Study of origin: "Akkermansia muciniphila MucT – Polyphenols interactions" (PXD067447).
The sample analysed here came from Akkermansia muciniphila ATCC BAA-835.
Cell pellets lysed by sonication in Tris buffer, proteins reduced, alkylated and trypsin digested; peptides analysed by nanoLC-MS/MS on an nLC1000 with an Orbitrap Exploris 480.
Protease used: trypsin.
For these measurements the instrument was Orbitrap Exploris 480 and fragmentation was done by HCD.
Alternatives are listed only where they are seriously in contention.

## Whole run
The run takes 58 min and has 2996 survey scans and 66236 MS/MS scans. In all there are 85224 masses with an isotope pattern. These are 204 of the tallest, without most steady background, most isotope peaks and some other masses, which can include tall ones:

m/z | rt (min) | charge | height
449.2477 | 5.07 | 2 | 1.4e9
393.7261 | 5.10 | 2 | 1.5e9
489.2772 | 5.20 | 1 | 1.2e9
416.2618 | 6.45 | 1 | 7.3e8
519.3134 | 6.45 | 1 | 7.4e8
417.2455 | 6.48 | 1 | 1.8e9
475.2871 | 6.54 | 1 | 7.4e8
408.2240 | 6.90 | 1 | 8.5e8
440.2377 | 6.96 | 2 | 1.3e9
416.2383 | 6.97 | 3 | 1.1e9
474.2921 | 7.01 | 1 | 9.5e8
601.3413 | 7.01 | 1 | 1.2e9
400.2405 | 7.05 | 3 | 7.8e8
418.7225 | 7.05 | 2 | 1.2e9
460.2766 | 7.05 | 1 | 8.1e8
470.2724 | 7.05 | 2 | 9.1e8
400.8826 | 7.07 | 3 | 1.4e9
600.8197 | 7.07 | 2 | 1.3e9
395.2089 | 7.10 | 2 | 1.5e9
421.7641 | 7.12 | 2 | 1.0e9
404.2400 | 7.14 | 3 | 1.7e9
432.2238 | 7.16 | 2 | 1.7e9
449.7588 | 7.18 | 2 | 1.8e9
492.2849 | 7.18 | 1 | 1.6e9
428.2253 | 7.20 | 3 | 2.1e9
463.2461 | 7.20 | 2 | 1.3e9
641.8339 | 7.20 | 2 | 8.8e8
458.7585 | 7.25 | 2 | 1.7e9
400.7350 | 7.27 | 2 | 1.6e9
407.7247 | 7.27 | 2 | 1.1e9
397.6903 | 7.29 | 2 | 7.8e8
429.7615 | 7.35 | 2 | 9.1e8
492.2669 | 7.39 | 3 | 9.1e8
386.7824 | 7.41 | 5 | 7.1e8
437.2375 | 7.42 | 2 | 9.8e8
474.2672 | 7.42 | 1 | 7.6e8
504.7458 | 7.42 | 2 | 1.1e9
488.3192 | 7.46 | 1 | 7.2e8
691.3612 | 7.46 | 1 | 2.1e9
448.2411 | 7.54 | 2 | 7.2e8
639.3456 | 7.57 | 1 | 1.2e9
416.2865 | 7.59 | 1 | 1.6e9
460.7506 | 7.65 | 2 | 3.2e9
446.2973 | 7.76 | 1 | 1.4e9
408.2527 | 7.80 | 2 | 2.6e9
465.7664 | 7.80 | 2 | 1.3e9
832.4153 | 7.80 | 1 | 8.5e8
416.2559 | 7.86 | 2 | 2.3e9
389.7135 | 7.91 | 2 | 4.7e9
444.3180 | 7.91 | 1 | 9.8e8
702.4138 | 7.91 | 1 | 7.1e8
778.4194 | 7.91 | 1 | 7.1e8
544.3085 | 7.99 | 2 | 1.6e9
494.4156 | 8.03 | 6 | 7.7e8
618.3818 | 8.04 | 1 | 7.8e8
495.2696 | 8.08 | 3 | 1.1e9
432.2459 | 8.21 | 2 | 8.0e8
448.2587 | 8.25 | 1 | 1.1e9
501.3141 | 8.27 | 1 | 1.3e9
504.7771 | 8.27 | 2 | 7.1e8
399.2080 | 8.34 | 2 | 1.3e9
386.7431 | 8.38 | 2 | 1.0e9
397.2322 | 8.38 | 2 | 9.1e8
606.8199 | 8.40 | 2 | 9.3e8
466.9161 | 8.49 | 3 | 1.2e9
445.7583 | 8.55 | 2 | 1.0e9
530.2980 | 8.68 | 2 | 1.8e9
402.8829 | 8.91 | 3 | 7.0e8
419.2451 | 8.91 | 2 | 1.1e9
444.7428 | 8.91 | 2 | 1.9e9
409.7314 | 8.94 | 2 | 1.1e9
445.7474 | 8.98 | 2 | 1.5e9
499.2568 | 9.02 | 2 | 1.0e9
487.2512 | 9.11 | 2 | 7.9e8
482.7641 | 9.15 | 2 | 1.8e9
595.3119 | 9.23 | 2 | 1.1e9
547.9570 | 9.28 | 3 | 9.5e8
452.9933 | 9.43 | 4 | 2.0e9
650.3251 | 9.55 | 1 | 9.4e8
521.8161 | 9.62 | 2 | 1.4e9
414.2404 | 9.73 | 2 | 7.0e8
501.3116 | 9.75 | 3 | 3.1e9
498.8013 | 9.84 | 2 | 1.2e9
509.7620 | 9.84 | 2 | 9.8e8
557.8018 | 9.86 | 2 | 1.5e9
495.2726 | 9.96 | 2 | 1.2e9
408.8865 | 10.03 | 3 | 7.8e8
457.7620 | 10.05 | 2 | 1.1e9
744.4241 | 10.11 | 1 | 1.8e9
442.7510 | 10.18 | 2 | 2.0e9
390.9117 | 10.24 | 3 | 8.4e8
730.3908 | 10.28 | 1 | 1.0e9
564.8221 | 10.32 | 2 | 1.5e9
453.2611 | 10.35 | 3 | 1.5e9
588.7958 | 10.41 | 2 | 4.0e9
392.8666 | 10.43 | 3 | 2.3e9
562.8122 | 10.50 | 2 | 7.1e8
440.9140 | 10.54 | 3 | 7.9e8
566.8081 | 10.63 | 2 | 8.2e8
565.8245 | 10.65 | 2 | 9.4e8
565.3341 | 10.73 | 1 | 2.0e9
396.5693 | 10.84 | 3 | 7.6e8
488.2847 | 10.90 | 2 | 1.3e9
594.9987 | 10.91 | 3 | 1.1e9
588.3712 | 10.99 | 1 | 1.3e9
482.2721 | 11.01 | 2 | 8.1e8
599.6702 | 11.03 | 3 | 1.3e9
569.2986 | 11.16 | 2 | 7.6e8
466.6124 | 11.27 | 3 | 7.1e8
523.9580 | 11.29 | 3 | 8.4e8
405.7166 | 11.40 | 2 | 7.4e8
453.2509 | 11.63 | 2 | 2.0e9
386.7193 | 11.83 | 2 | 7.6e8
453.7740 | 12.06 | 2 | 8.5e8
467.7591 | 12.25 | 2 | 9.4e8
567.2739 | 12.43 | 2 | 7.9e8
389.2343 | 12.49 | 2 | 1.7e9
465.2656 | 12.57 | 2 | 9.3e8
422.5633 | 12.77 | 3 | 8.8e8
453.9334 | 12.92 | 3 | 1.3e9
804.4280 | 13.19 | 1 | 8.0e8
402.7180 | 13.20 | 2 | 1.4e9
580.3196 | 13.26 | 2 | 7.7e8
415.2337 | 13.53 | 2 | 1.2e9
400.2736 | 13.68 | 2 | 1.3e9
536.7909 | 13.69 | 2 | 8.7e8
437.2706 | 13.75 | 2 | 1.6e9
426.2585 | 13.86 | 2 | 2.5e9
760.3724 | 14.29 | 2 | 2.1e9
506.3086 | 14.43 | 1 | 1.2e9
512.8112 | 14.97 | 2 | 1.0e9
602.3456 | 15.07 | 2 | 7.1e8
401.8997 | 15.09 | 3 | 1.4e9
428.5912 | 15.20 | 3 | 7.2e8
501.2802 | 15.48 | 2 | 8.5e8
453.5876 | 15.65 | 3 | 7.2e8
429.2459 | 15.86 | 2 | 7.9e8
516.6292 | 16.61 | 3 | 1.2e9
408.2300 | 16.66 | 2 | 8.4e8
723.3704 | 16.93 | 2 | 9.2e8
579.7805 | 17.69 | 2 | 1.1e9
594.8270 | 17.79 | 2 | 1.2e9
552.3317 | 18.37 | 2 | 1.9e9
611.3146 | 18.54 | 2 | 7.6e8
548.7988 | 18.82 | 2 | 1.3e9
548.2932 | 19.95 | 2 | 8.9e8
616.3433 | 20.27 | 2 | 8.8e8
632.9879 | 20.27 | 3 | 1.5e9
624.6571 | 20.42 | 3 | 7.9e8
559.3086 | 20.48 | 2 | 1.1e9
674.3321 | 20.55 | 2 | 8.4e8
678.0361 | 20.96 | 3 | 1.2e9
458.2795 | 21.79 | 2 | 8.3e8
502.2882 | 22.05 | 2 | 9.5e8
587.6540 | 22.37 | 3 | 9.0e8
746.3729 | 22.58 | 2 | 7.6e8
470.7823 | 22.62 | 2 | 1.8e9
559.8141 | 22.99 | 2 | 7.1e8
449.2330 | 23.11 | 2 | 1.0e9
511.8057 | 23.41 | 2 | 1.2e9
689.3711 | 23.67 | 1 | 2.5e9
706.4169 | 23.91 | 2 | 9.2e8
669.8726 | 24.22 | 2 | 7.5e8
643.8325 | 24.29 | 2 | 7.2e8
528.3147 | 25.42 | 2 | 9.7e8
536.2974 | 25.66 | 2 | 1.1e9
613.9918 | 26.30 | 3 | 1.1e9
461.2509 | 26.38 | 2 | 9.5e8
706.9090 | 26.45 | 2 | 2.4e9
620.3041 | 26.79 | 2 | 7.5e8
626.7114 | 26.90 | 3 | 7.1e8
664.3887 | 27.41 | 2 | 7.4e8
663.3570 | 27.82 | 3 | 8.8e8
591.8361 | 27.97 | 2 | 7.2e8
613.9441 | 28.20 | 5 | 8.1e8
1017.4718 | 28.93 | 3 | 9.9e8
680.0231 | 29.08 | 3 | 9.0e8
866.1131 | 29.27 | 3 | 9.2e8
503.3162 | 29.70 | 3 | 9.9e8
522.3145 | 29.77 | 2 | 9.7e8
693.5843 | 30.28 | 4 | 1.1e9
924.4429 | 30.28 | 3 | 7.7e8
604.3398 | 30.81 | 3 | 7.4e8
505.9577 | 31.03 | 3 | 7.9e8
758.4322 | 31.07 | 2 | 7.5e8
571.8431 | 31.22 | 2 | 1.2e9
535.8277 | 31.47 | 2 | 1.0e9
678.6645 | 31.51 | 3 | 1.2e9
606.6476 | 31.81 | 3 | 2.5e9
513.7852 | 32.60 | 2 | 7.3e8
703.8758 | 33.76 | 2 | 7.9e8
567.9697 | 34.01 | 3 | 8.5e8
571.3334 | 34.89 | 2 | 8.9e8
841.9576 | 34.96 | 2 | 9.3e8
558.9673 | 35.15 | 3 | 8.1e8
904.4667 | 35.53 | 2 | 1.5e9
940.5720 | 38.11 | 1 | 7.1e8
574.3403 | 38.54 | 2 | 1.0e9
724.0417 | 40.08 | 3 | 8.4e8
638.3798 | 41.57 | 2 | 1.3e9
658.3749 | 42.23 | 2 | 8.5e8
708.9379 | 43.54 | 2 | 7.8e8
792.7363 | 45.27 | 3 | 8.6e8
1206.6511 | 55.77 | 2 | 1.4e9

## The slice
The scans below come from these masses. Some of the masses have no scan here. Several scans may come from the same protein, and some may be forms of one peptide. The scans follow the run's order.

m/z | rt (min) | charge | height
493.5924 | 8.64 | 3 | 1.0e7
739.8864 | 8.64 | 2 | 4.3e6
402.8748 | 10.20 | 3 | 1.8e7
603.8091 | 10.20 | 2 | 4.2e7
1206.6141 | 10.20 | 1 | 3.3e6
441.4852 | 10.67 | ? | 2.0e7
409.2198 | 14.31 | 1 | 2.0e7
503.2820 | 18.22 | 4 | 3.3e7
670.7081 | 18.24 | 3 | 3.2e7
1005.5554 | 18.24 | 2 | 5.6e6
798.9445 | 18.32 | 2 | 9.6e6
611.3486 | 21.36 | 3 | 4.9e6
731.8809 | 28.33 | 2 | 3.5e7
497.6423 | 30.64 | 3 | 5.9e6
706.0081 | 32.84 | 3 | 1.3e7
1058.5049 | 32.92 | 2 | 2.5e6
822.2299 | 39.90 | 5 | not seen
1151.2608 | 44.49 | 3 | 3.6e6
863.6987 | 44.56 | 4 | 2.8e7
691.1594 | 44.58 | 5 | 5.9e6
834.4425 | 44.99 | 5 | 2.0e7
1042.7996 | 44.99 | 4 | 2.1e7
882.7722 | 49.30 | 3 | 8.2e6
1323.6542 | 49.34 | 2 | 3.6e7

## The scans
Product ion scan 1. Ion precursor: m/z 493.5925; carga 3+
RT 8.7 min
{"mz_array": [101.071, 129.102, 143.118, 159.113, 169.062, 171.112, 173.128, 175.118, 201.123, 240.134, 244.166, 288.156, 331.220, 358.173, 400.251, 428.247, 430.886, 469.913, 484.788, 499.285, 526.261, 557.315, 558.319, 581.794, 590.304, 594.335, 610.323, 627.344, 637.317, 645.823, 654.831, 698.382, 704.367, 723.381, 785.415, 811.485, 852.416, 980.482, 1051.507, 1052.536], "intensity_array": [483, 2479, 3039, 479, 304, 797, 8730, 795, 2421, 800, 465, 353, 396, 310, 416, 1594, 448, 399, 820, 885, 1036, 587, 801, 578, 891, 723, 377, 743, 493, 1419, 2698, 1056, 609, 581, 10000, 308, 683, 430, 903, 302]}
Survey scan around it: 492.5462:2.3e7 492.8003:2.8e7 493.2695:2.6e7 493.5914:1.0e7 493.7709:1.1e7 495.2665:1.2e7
Peak labels:
immonium Q	101.071
y1-H2O	129.102
a2	143.118
b2	171.112
b4	428.247
y12 3+	469.913
b5	499.285
y9 2+	526.261
y10-NH3 2+	581.794
y10 2+	590.304
y5	594.335
b6-NH3	610.323
b6	627.344
y11-H2O 2+	645.823
y11 2+	654.831
y12 2+	704.367
y6	723.381
y7	852.416
y8	980.482
y9	1051.507
Best match: AVEKAQEEFRSGK 99%
Source protein: enoyl-[acyl-carrier-protein] reductase (Amuc_1190, B2URD0)

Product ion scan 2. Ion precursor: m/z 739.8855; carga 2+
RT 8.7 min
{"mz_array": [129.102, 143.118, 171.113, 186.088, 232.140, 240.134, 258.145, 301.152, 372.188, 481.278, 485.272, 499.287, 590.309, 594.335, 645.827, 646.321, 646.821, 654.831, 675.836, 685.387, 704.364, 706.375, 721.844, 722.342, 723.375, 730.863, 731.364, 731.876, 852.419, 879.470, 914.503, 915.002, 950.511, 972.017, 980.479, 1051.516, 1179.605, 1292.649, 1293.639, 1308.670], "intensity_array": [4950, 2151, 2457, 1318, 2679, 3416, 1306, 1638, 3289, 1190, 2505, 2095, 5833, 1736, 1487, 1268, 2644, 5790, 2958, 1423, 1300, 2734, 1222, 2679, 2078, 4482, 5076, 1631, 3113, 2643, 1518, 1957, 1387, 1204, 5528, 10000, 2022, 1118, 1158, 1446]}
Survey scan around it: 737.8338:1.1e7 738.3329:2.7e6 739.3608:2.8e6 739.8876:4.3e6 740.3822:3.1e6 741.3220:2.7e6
Same neutral mass as scan 1, in a different charge state and at about the same time. Recurring here: scan 1's y5, y6, y7, y8, y9, y10 2+, y11 2+ and y12 2+.
Peak labels:
y1-H2O	129.102
a2	143.118
b2	171.113
int. EK-H2O	240.134
int. EK	258.145
b5-H2O	481.278
b5	499.287
y10 2+	590.309
y5	594.335
y11-H2O 2+	645.827
y11-NH3 2+	646.321
y11 2+	654.831
y12 2+	704.364
y6	723.375
p-NH3 2+	731.364
y7	852.419
y8	980.479
y9	1051.516
y10	1179.605
Best match: AVEKAQEEFRSGK 99%
Source protein: enoyl-[acyl-carrier-protein] reductase (Amuc_1190, B2URD0)

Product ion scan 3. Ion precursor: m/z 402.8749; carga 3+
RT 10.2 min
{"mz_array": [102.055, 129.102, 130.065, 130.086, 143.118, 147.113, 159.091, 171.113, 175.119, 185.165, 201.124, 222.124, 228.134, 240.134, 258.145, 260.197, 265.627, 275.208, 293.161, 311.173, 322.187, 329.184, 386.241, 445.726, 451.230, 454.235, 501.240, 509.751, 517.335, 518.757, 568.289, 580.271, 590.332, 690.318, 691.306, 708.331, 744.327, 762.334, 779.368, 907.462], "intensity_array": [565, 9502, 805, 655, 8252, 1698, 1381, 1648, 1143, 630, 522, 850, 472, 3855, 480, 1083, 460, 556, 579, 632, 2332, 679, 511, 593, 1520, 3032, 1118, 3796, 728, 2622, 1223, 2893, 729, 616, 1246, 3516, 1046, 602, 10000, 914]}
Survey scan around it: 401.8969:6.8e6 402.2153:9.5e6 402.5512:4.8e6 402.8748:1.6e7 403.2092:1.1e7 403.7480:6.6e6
Relative to scan 1, this peptide measures about 272.15 Da lighter. Recurring here: scan 1's b2. Shifted by that mass: scan 1's y5 to 322.187 (y2 here), y6 to 451.230 (y3 here), y7 to 580.271 (y4 here), y8 to 708.331 (y5 here), y9 to 779.368 (y6 here).
Peak labels:
immonium E	102.055
a2	143.118
b2	171.113
y1	175.119
int. EK-H2O	240.134
int. EK	258.145
int. EKA-H2O	311.173
y2	322.187
int. EKA	329.184
y7-NH3 2+	445.726
y3	451.230
y7 2+	454.235
y8-H2O 2+	509.751
y8 2+	518.757
y9 2+	568.289
y4	580.271
y5-H2O	690.318
y5-NH3	691.306
y5	708.331
y6-NH3	762.334
y6	779.368
y7	907.462
Best match: AVEKAQEEFR 99%
Source protein: enoyl-[acyl-carrier-protein] reductase (Amuc_1190, B2URD0)

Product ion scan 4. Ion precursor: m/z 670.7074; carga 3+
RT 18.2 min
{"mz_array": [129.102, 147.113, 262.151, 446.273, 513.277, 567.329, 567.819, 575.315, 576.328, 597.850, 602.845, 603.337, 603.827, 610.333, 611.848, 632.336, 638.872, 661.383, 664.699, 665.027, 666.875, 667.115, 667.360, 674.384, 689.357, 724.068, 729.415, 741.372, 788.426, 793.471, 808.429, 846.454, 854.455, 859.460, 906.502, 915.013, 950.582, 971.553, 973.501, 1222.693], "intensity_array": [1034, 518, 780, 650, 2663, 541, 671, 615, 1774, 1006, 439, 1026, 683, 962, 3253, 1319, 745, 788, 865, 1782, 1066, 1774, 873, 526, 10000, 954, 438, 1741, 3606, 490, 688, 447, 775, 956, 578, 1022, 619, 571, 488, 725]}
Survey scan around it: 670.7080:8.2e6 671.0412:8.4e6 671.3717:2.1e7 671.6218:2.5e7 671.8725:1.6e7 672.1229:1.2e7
Peak labels:
y4	446.273
b11-H2O 2+	567.329
b11-NH3 2+	567.819
y5	575.315
b11 2+	576.328
b12-H2O 2+	602.845
b12-NH3 2+	603.337
b12 2+	611.848
y6	632.336
b13 2+	661.383
p-H2O 3+	664.699
p-NH3 3+	665.027
y7	689.357
y8	788.426
y9	859.460
b9	950.582
y10	973.501
b12	1222.693
Best match: LDGKRPVLASNAVGGESALR 90%
Source protein: enoyl-[acyl-carrier-protein] reductase (Amuc_1190, B2URD0)

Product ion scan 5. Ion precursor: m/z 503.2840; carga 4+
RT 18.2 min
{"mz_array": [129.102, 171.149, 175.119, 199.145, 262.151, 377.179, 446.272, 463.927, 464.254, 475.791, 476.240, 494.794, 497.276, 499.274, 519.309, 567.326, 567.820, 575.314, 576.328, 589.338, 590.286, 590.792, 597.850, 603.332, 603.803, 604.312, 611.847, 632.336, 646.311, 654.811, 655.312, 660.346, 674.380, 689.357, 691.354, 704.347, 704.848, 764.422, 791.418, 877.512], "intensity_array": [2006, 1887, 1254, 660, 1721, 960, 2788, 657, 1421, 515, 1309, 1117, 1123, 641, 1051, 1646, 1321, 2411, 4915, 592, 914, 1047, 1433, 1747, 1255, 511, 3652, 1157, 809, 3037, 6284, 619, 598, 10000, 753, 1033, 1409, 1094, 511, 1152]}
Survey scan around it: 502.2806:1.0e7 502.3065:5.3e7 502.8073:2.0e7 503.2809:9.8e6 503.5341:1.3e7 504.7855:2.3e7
The same neutral mass as scan 4, at another charge and at about the same time. Shared peaks include scan 4's b11 2+, b12 2+, y4, y5, y6 and y7.
Peak labels:
y1	175.119
y4	446.272
b9 2+	475.791
b10 2+	519.309
b11-H2O 2+	567.326
b11-NH3 2+	567.820
y5	575.314
b11 2+	576.328
b12-NH3 2+	603.332
b12 2+	611.847
y6	632.336
y7	689.357
Best match: LDGKRPVLASNAVGGESALR 90%
Source protein: enoyl-[acyl-carrier-protein] reductase (Amuc_1190, B2URD0)

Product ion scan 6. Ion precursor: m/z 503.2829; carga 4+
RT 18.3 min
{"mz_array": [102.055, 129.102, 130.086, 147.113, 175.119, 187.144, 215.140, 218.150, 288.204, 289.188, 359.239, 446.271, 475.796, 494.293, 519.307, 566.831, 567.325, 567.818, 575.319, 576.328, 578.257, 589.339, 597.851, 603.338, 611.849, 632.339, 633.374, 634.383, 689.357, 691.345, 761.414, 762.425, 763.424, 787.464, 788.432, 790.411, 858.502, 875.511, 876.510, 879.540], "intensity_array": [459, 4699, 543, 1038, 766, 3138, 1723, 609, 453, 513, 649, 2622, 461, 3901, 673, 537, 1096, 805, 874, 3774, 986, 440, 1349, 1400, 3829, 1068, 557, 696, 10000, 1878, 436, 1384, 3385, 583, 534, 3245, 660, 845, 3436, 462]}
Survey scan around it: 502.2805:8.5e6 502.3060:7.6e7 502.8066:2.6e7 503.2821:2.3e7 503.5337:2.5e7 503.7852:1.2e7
Same neutral mass as scan 4, at another charge and at about the same time. Shared peaks include scan 4's b11 2+, b12 2+, y4, y5, y6, y7 and y8.
Peak labels:
immonium E	102.055
y1	175.119
y2	288.204
y3	359.239
y4	446.271
b9 2+	475.796
b10 2+	519.307
b11-H2O 2+	567.325
b11-NH3 2+	567.818
y5	575.319
b11 2+	576.328
b12-NH3 2+	603.338
b12 2+	611.849
y6	632.339
y7	689.357
y8	788.432
b8	879.540
Best match: LDGKRPVLASNAVGGESALR 99%
Source protein: enoyl-[acyl-carrier-protein] reductase (Amuc_1190, B2URD0)

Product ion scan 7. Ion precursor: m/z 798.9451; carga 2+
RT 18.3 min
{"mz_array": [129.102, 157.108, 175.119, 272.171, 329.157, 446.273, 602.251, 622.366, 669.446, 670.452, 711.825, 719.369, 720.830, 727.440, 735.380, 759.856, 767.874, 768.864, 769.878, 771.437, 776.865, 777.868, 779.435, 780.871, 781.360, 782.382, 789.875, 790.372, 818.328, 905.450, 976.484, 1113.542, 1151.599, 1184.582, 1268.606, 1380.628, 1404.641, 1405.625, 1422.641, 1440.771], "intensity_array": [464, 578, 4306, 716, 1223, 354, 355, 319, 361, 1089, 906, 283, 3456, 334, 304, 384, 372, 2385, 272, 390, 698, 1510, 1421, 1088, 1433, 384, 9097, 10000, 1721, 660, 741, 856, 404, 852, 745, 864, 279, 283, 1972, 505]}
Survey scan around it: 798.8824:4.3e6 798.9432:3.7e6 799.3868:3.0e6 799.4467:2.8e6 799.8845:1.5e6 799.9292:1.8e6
Peak labels:
y1-H2O	157.108
y1	175.119
y4	446.273
b12	1151.599
y15	1440.771
Best match: RPVLASNAVGGESALR 60%; anything else 40%
Source protein: enoyl-[acyl-carrier-protein] reductase (Amuc_1190, B2URD0), if the peptide is right
Apparently also in the isolation window: RGDSGETDLMFGRR, charge 2, m/z 798.88; its peaks: b3 329.157, b6 602.251, y6 779.435, b8 818.328, y11 1268.606, b13 1422.641

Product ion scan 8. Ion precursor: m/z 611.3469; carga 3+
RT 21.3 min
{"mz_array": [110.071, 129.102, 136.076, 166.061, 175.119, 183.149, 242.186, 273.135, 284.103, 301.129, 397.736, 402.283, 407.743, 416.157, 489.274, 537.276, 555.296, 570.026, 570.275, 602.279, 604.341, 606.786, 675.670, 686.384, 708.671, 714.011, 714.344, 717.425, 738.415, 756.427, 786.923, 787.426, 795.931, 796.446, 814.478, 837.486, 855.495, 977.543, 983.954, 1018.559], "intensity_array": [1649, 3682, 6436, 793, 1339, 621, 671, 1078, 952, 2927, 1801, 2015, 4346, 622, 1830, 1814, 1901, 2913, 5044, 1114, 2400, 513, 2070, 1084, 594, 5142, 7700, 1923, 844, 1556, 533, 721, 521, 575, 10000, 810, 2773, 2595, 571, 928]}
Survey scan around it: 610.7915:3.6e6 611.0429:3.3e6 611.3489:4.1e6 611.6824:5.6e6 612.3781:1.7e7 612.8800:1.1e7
Peak labels:
y1-H2O	129.102
immonium Y	136.076
b2	242.186
y3	402.283
y7 2+	407.743
y8 2+	489.274
y5	604.341
y6	717.425
b7-H2O	738.415
b7	756.427
y14-H2O 2+	786.923
y14-H2O 2+ iso1	787.426
y14 2+	795.931
y7	814.478
b8-H2O	837.486
b8	855.495
y8	977.543
b9	1018.559
Best match: LKQAVDTVYPLSDVRK 90%
Source protein: enoyl-[acyl-carrier-protein] reductase (Amuc_1190, B2URD0)

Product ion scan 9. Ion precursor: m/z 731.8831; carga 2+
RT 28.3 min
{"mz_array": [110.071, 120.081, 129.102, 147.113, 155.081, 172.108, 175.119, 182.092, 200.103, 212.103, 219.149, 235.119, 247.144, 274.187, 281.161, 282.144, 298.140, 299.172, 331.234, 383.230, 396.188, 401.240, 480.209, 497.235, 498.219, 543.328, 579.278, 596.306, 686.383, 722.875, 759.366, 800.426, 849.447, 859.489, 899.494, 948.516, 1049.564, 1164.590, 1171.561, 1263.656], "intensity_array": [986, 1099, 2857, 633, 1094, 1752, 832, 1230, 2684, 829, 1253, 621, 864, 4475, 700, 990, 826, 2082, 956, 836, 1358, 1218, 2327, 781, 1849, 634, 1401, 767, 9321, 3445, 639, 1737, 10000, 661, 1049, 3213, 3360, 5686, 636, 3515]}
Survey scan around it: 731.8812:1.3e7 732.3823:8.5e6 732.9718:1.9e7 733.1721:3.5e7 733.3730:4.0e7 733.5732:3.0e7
Peak labels:
a2	172.108
y1	175.119
b2-H2O	182.092
b2	200.103
y2	274.187
b3-H2O	281.161
b3-NH3	282.144
b3	299.172
b4-H2O	396.188
b5-H2O	497.235
b5-NH3	498.219
b6-H2O	596.306
y6	686.383
p-H2O 2+	722.875
b7-H2O	759.366
y7	849.447
y8	948.516
y9	1049.564
y10	1164.590
b11-H2O	1171.561
y11	1263.656
Best match: QAVDTVYPLSDVR 99%
Source protein: enoyl-[acyl-carrier-protein] reductase (Amuc_1190, B2URD0)

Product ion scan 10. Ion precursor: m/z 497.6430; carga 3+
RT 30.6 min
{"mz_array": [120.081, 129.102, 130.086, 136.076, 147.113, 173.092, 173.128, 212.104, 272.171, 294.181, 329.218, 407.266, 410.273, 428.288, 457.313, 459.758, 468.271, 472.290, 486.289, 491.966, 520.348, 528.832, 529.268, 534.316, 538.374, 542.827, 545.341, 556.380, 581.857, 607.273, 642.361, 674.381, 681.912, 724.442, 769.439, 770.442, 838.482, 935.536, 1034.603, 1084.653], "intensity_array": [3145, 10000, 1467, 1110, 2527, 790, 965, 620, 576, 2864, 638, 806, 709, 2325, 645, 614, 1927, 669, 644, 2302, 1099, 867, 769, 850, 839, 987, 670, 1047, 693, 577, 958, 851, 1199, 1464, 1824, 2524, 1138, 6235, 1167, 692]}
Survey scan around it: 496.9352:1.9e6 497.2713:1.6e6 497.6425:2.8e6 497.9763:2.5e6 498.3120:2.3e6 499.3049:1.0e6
Peak labels:
immonium F	120.081
y1-H2O	129.102
y1-NH3	130.086
y1	147.113
int. PN	212.104
y2	294.181
b3	329.218
y3	407.266
int. SIKV	428.288
b4	457.313
y8-NH3 2+	459.758
y8 2+	468.271
b9 2+	486.289
p-NH3 3+	491.966
y4	520.348
b10-NH3 2+	534.316
b5-H2O	538.374
b10 2+	542.827
b5	556.380
y10 2+	581.857
int. PNGFLI	642.361
y12 2+	681.912
y6	724.442
y7	838.482
y8	935.536
y9	1034.603
b10	1084.653
Best match: KSIKVPNGFLIFK 99%
Source protein: enoyl-[acyl-carrier-protein] reductase (Amuc_1190, B2URD0)

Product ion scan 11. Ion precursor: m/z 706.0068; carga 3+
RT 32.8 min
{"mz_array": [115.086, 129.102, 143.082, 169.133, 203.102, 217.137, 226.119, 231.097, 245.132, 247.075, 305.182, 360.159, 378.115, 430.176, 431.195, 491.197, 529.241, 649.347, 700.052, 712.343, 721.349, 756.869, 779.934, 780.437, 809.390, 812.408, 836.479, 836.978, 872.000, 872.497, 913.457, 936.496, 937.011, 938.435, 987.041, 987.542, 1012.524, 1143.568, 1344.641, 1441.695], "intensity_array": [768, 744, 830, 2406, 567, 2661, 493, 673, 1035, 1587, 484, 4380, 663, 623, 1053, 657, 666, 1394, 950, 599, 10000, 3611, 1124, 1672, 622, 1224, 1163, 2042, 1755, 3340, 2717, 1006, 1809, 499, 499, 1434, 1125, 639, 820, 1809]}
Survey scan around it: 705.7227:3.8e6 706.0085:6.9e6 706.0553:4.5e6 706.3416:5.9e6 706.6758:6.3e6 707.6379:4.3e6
Peak labels:
y1-H2O	129.102
a2	217.137
int. APG	226.119
b2	245.132
int. MD	247.075
b3	360.159
int. MDM	378.115
int. PGGSM	430.176
int. DMLA	431.195
b4	491.197
int. PGGSMV	529.241
y6	649.347
y14-H2O 2+	712.343
y14 2+	721.349
y15 2+	756.869
y7	812.408
y8	913.457
y9	1012.524
y10	1143.568
y13	1344.641
y14	1441.695
Best match: LMDMLAPGGSMVTYGAMSRK 99%
Source protein: enoyl-[acyl-carrier-protein] reductase (Amuc_1190, B2URD0)

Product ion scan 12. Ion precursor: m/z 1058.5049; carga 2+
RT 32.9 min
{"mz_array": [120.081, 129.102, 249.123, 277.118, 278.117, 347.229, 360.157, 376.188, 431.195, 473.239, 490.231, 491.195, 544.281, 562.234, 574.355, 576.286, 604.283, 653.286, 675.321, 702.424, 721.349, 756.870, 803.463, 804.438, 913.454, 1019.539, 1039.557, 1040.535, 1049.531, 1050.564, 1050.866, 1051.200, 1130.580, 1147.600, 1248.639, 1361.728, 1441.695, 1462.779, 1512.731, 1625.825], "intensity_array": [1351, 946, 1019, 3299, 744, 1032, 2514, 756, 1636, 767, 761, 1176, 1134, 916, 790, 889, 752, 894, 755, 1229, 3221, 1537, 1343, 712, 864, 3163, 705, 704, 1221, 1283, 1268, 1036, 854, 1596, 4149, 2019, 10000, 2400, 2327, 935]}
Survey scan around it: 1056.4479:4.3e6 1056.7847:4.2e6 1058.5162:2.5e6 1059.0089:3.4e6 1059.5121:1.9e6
Same neutral mass as scan 11, at another charge and at about the same time. The peaks in common include scan 11's b3, b4, y8, y14, y14 2+ and y15 2+.
Peak labels:
y1-H2O	129.102
b3	360.157
int. DMLA	431.195
b4	491.195
a5	576.286
b5	604.283
b6	675.321
y14 2+	721.349
y15 2+	756.870
y8	913.454
y14	1441.695
y15	1512.731
y16	1625.825
Best match: LMDMLAPGGSMVTYGAMSRK 90%
Source protein: enoyl-[acyl-carrier-protein] reductase (Amuc_1190, B2URD0)

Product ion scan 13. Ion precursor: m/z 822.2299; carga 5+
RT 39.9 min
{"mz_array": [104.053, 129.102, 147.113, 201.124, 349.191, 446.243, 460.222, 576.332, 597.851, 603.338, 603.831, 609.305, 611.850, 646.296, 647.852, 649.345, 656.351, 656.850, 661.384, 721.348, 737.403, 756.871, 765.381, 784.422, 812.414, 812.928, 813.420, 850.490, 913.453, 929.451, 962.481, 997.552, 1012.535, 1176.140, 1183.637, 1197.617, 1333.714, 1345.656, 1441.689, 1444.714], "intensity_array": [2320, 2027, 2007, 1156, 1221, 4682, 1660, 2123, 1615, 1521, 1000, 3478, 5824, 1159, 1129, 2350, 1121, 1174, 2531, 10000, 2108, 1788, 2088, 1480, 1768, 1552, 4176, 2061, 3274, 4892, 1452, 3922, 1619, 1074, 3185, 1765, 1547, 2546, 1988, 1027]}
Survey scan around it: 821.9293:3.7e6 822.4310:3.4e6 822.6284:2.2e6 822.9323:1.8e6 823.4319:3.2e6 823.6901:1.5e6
Relative to scan 11, the neutral mass is about 1991.11 Da heavier. Shared peaks include that scan's y6, y7, y8, y9, y14, y14 2+ and y15 2+.
Peak labels:
immonium M	104.053
y1-H2O	129.102
y1	147.113
a2	201.124
b11 2+	576.332
b12-NH3 2+	603.338
b12 2+	611.850
y6	649.345
b13 2+	661.384
y14 2+	721.348
y15 2+	756.871
b23 3+	784.422
y7	812.414
y16 2+	813.420
y8	913.453
y27 3+	929.451
y28 3+	962.481
y9	1012.535
b23 2+	1176.140
b26 2+	1333.714
y14	1441.689
Best match: LDGKRPVLASNAVGGESALRLMDMLAPGGSMVTYGAMSRK 90%
Source protein: enoyl-[acyl-carrier-protein] reductase (Amuc_1190, B2URD0)
Apparently also in the isolation window: LSMQWFLKYPCVK, charge 2, m/z 821.93; its peaks: y3 349.191, y4 446.243, b4 460.222, y5 609.305, y6 737.403, y7 850.490, y8 997.552, y9 1183.637, b9 1197.617

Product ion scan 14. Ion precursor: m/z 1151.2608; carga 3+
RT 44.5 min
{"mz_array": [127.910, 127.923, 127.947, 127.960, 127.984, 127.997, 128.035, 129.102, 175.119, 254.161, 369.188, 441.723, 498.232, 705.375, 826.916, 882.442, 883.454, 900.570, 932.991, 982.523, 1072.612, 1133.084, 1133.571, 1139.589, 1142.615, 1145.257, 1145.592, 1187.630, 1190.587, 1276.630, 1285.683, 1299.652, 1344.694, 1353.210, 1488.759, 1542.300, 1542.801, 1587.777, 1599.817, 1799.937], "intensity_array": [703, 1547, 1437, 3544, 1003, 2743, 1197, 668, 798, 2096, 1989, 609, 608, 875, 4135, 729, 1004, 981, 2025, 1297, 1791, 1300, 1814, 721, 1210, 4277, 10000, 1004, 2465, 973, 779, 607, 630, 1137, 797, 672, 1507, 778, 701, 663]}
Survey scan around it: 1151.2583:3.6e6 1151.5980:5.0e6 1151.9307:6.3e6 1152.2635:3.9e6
Peak labels:
y1	175.119
b2	254.161
b3	369.188
b7 2+	441.723
b4	498.232
b12 2+	705.375
b15 2+	826.916
b7	882.442
b16 2+	883.454
y8	900.570
b17 2+	932.991
b18 2+	982.523
y10	1072.612
b21 2+	1133.084
p-H2O 3+	1145.257
p-NH3 3+	1145.592
y11	1187.630
b22 2+	1190.587
b24 2+	1276.630
y25 2+	1285.683
y29 2+	1542.300
y29 2+ iso1	1542.801
y15	1587.777
y30 2+	1599.817
y17	1799.937
Best match: RPDELRDELTALGADLVVGEDDGDVVKNTLAR 90%
Source protein: enoyl-[acyl-carrier-protein] reductase (Amuc_1190, B2URD0)

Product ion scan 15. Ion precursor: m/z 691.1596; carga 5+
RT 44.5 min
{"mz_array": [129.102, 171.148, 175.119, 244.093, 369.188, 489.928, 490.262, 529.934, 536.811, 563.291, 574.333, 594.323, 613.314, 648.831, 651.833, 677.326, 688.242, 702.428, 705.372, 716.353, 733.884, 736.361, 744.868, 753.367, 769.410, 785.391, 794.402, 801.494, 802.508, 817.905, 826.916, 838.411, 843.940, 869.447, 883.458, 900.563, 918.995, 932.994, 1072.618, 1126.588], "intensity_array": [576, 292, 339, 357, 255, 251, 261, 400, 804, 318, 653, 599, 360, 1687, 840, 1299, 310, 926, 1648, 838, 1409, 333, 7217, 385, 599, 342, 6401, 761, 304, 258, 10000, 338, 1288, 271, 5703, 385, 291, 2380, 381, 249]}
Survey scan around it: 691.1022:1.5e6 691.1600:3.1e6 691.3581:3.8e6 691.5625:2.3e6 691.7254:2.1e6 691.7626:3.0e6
The same neutral mass as scan 14, at another charge and at about the same time. The peaks in common include that scan's b3, b12 2+, b15 2+, b16 2+, b17 2+, y1, y8 and y10.
Peak labels:
y1	175.119
int. GAD	244.093
b3	369.188
y15 3+	529.934
y10 2+	536.811
y5	574.333
y11 2+	594.323
b10 2+	613.314
b11 2+	648.831
y12 2+	651.833
y6	702.428
b12 2+	705.372
y13 2+	716.353
b13 2+	733.884
y14-NH3 2+	736.361
y14 2+	744.868
b14 2+	769.410
y15-H2O 2+	785.391
y15 2+	794.402
y7	801.494
b15-H2O 2+	817.905
b15 2+	826.916
y16 2+	843.940
b16 2+	883.458
y8	900.563
b17 2+	932.994
y10	1072.618
Best match: RPDELRDELTALGADLVVGEDDGDVVKNTLAR 99%
Source protein: enoyl-[acyl-carrier-protein] reductase (Amuc_1190, B2URD0)

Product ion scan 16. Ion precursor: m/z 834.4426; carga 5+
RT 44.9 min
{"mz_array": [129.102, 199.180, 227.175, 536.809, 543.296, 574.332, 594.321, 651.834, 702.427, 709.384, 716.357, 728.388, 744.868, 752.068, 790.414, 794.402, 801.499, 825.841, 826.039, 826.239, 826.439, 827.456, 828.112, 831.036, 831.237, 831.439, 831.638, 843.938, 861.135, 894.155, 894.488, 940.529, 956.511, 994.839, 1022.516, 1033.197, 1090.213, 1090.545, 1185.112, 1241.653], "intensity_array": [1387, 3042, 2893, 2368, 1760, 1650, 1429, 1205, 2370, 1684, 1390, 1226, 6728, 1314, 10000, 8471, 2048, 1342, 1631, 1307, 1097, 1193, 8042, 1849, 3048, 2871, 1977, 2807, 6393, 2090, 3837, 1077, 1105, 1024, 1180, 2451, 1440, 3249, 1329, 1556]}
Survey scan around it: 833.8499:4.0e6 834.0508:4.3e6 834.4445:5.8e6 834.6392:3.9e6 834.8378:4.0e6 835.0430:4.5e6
Against scan 15, the neutral mass is about 716.41 Da heavier. Shared peaks include scan 15's y7, y10 2+, y11 2+, y12 2+, y13 2+, y14 2+, y15 2+ and y16 2+. Moved by the same mass, divided by the ion's charge: scan 15's b15 2+ to 1185.112 (b21 2+ here), b16 2+ to 1241.653 (b22 2+ here).
Peak labels:
y10 2+	536.809
b9 2+	543.296
y5	574.332
y11 2+	594.321
y12 2+	651.834
y6	702.427
b18 3+	709.384
y13 2+	716.357
b19 3+	728.388
y14 2+	744.868
b20 3+	752.068
b21 3+	790.414
y15 2+	794.402
y7	801.499
b22 3+	828.112
p-NH3 5+	831.036
p-NH3 5+ iso1	831.237
p-NH3 5+ iso2	831.439
p-NH3 5+ iso3	831.638
y16 2+	843.938
b23 3+	861.135
b24 3+	894.155
b24 3+ iso1	894.488
b30 3+	1090.213
b30 3+ iso1	1090.545
b21 2+	1185.112
b22 2+	1241.653
Best match: TVNFVRRPDELRDELTALGADLVVGEDDGDVVKNTLAR 90%
Source protein: enoyl-[acyl-carrier-protein] reductase (Amuc_1190, B2URD0)

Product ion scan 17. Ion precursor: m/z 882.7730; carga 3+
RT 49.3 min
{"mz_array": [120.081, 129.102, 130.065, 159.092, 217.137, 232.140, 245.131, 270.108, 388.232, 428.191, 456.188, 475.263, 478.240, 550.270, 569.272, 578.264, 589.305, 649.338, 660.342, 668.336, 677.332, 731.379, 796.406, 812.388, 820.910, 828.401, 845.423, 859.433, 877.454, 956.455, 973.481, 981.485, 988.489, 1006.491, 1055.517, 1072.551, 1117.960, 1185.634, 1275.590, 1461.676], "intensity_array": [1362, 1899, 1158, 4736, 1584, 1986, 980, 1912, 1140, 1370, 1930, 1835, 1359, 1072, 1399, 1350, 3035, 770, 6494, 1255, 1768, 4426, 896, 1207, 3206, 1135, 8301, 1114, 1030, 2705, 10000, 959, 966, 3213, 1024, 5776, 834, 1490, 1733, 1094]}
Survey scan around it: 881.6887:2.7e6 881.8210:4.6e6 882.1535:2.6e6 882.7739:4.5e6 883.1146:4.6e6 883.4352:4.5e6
Peak labels:
immonium F	120.081
immonium W	159.092
a2	217.137
y2	232.140
b2	245.131
int. PGD	270.108
y4	388.232
int. PGDW	456.188
y5	475.263
y10-H2O 2+	478.240
a5	550.270
int. PGDWL	569.272
b5	578.264
y6	589.305
a6	649.338
y7	660.342
int. PGDWLV	668.336
b6	677.332
y8	731.379
y16 2+	820.910
y9-NH3	828.401
y9	845.423
b8-H2O	859.433
b8	877.454
y10-NH3	956.455
y10	973.481
b9-H2O	988.489
b9	1006.491
y11-NH3	1055.517
y11	1072.551
y12	1185.634
b12	1275.590
b13	1461.676
Best match: MLEGFVSLEPGDWLVQNAANSGVGR 99%
Source protein: enoyl-[acyl-carrier-protein] reductase (Amuc_1190, B2URD0)

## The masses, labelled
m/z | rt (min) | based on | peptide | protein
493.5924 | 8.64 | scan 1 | AVEKAQEEFRSGK | enoyl-[acyl-carrier-protein] reductase (B2URD0)
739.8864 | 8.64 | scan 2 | AVEKAQEEFRSGK | enoyl-[acyl-carrier-protein] reductase (B2URD0)
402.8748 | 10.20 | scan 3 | AVEKAQEEFR | enoyl-[acyl-carrier-protein] reductase (B2URD0)
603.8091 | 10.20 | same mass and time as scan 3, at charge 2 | AVEKAQEEFR | enoyl-[acyl-carrier-protein] reductase (B2URD0)
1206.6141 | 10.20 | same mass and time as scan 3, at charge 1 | AVEKAQEEFR | enoyl-[acyl-carrier-protein] reductase (B2URD0)
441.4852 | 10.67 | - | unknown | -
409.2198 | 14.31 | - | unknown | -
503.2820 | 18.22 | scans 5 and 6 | LDGKRPVLASNAVGGESALR | enoyl-[acyl-carrier-protein] reductase (B2URD0)
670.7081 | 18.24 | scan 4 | LDGKRPVLASNAVGGESALR | enoyl-[acyl-carrier-protein] reductase (B2URD0)
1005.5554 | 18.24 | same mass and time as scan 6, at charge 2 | LDGKRPVLASNAVGGESALR | enoyl-[acyl-carrier-protein] reductase (B2URD0)
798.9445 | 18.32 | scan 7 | RPVLASNAVGGESALR (uncertain) | enoyl-[acyl-carrier-protein] reductase (B2URD0), if the peptide is right
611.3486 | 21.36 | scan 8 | LKQAVDTVYPLSDVRK | enoyl-[acyl-carrier-protein] reductase (B2URD0)
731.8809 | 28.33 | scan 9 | QAVDTVYPLSDVR | enoyl-[acyl-carrier-protein] reductase (B2URD0)
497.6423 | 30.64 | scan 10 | KSIKVPNGFLIFK | enoyl-[acyl-carrier-protein] reductase (B2URD0)
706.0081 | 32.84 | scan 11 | LMDMLAPGGSMVTYGAMSRK | enoyl-[acyl-carrier-protein] reductase (B2URD0)
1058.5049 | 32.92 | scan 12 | LMDMLAPGGSMVTYGAMSRK | enoyl-[acyl-carrier-protein] reductase (B2URD0)
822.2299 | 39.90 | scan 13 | LDGKRPVLASNAVGGESALRLMDMLAPGGSMVTYGAMSRK | enoyl-[acyl-carrier-protein] reductase (B2URD0)
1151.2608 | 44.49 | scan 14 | RPDELRDELTALGADLVVGEDDGDVVKNTLAR | enoyl-[acyl-carrier-protein] reductase (B2URD0)
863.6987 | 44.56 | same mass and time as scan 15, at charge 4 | RPDELRDELTALGADLVVGEDDGDVVKNTLAR | enoyl-[acyl-carrier-protein] reductase (B2URD0)
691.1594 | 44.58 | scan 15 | RPDELRDELTALGADLVVGEDDGDVVKNTLAR | enoyl-[acyl-carrier-protein] reductase (B2URD0)
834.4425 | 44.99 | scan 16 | TVNFVRRPDELRDELTALGADLVVGEDDGDVVKNTLAR | enoyl-[acyl-carrier-protein] reductase (B2URD0)
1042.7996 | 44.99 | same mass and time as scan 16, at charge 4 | TVNFVRRPDELRDELTALGADLVVGEDDGDVVKNTLAR | enoyl-[acyl-carrier-protein] reductase (B2URD0)
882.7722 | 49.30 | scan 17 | MLEGFVSLEPGDWLVQNAANSGVGR | enoyl-[acyl-carrier-protein] reductase (B2URD0)
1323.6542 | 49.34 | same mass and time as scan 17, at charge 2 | MLEGFVSLEPGDWLVQNAANSGVGR | enoyl-[acyl-carrier-protein] reductase (B2URD0)

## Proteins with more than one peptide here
- Scans 1, 2, 3, 4, 5, 6, 8, 9, 10, 11, 12, 13, 14, 15, 16 and 17: 11 peptides of enoyl-[acyl-carrier-protein] reductase (Amuc_1190, B2URD0). These scans cover residues 134-158, 171-260 and 297-325 of its 333 residues. Scan 7 may belong here too.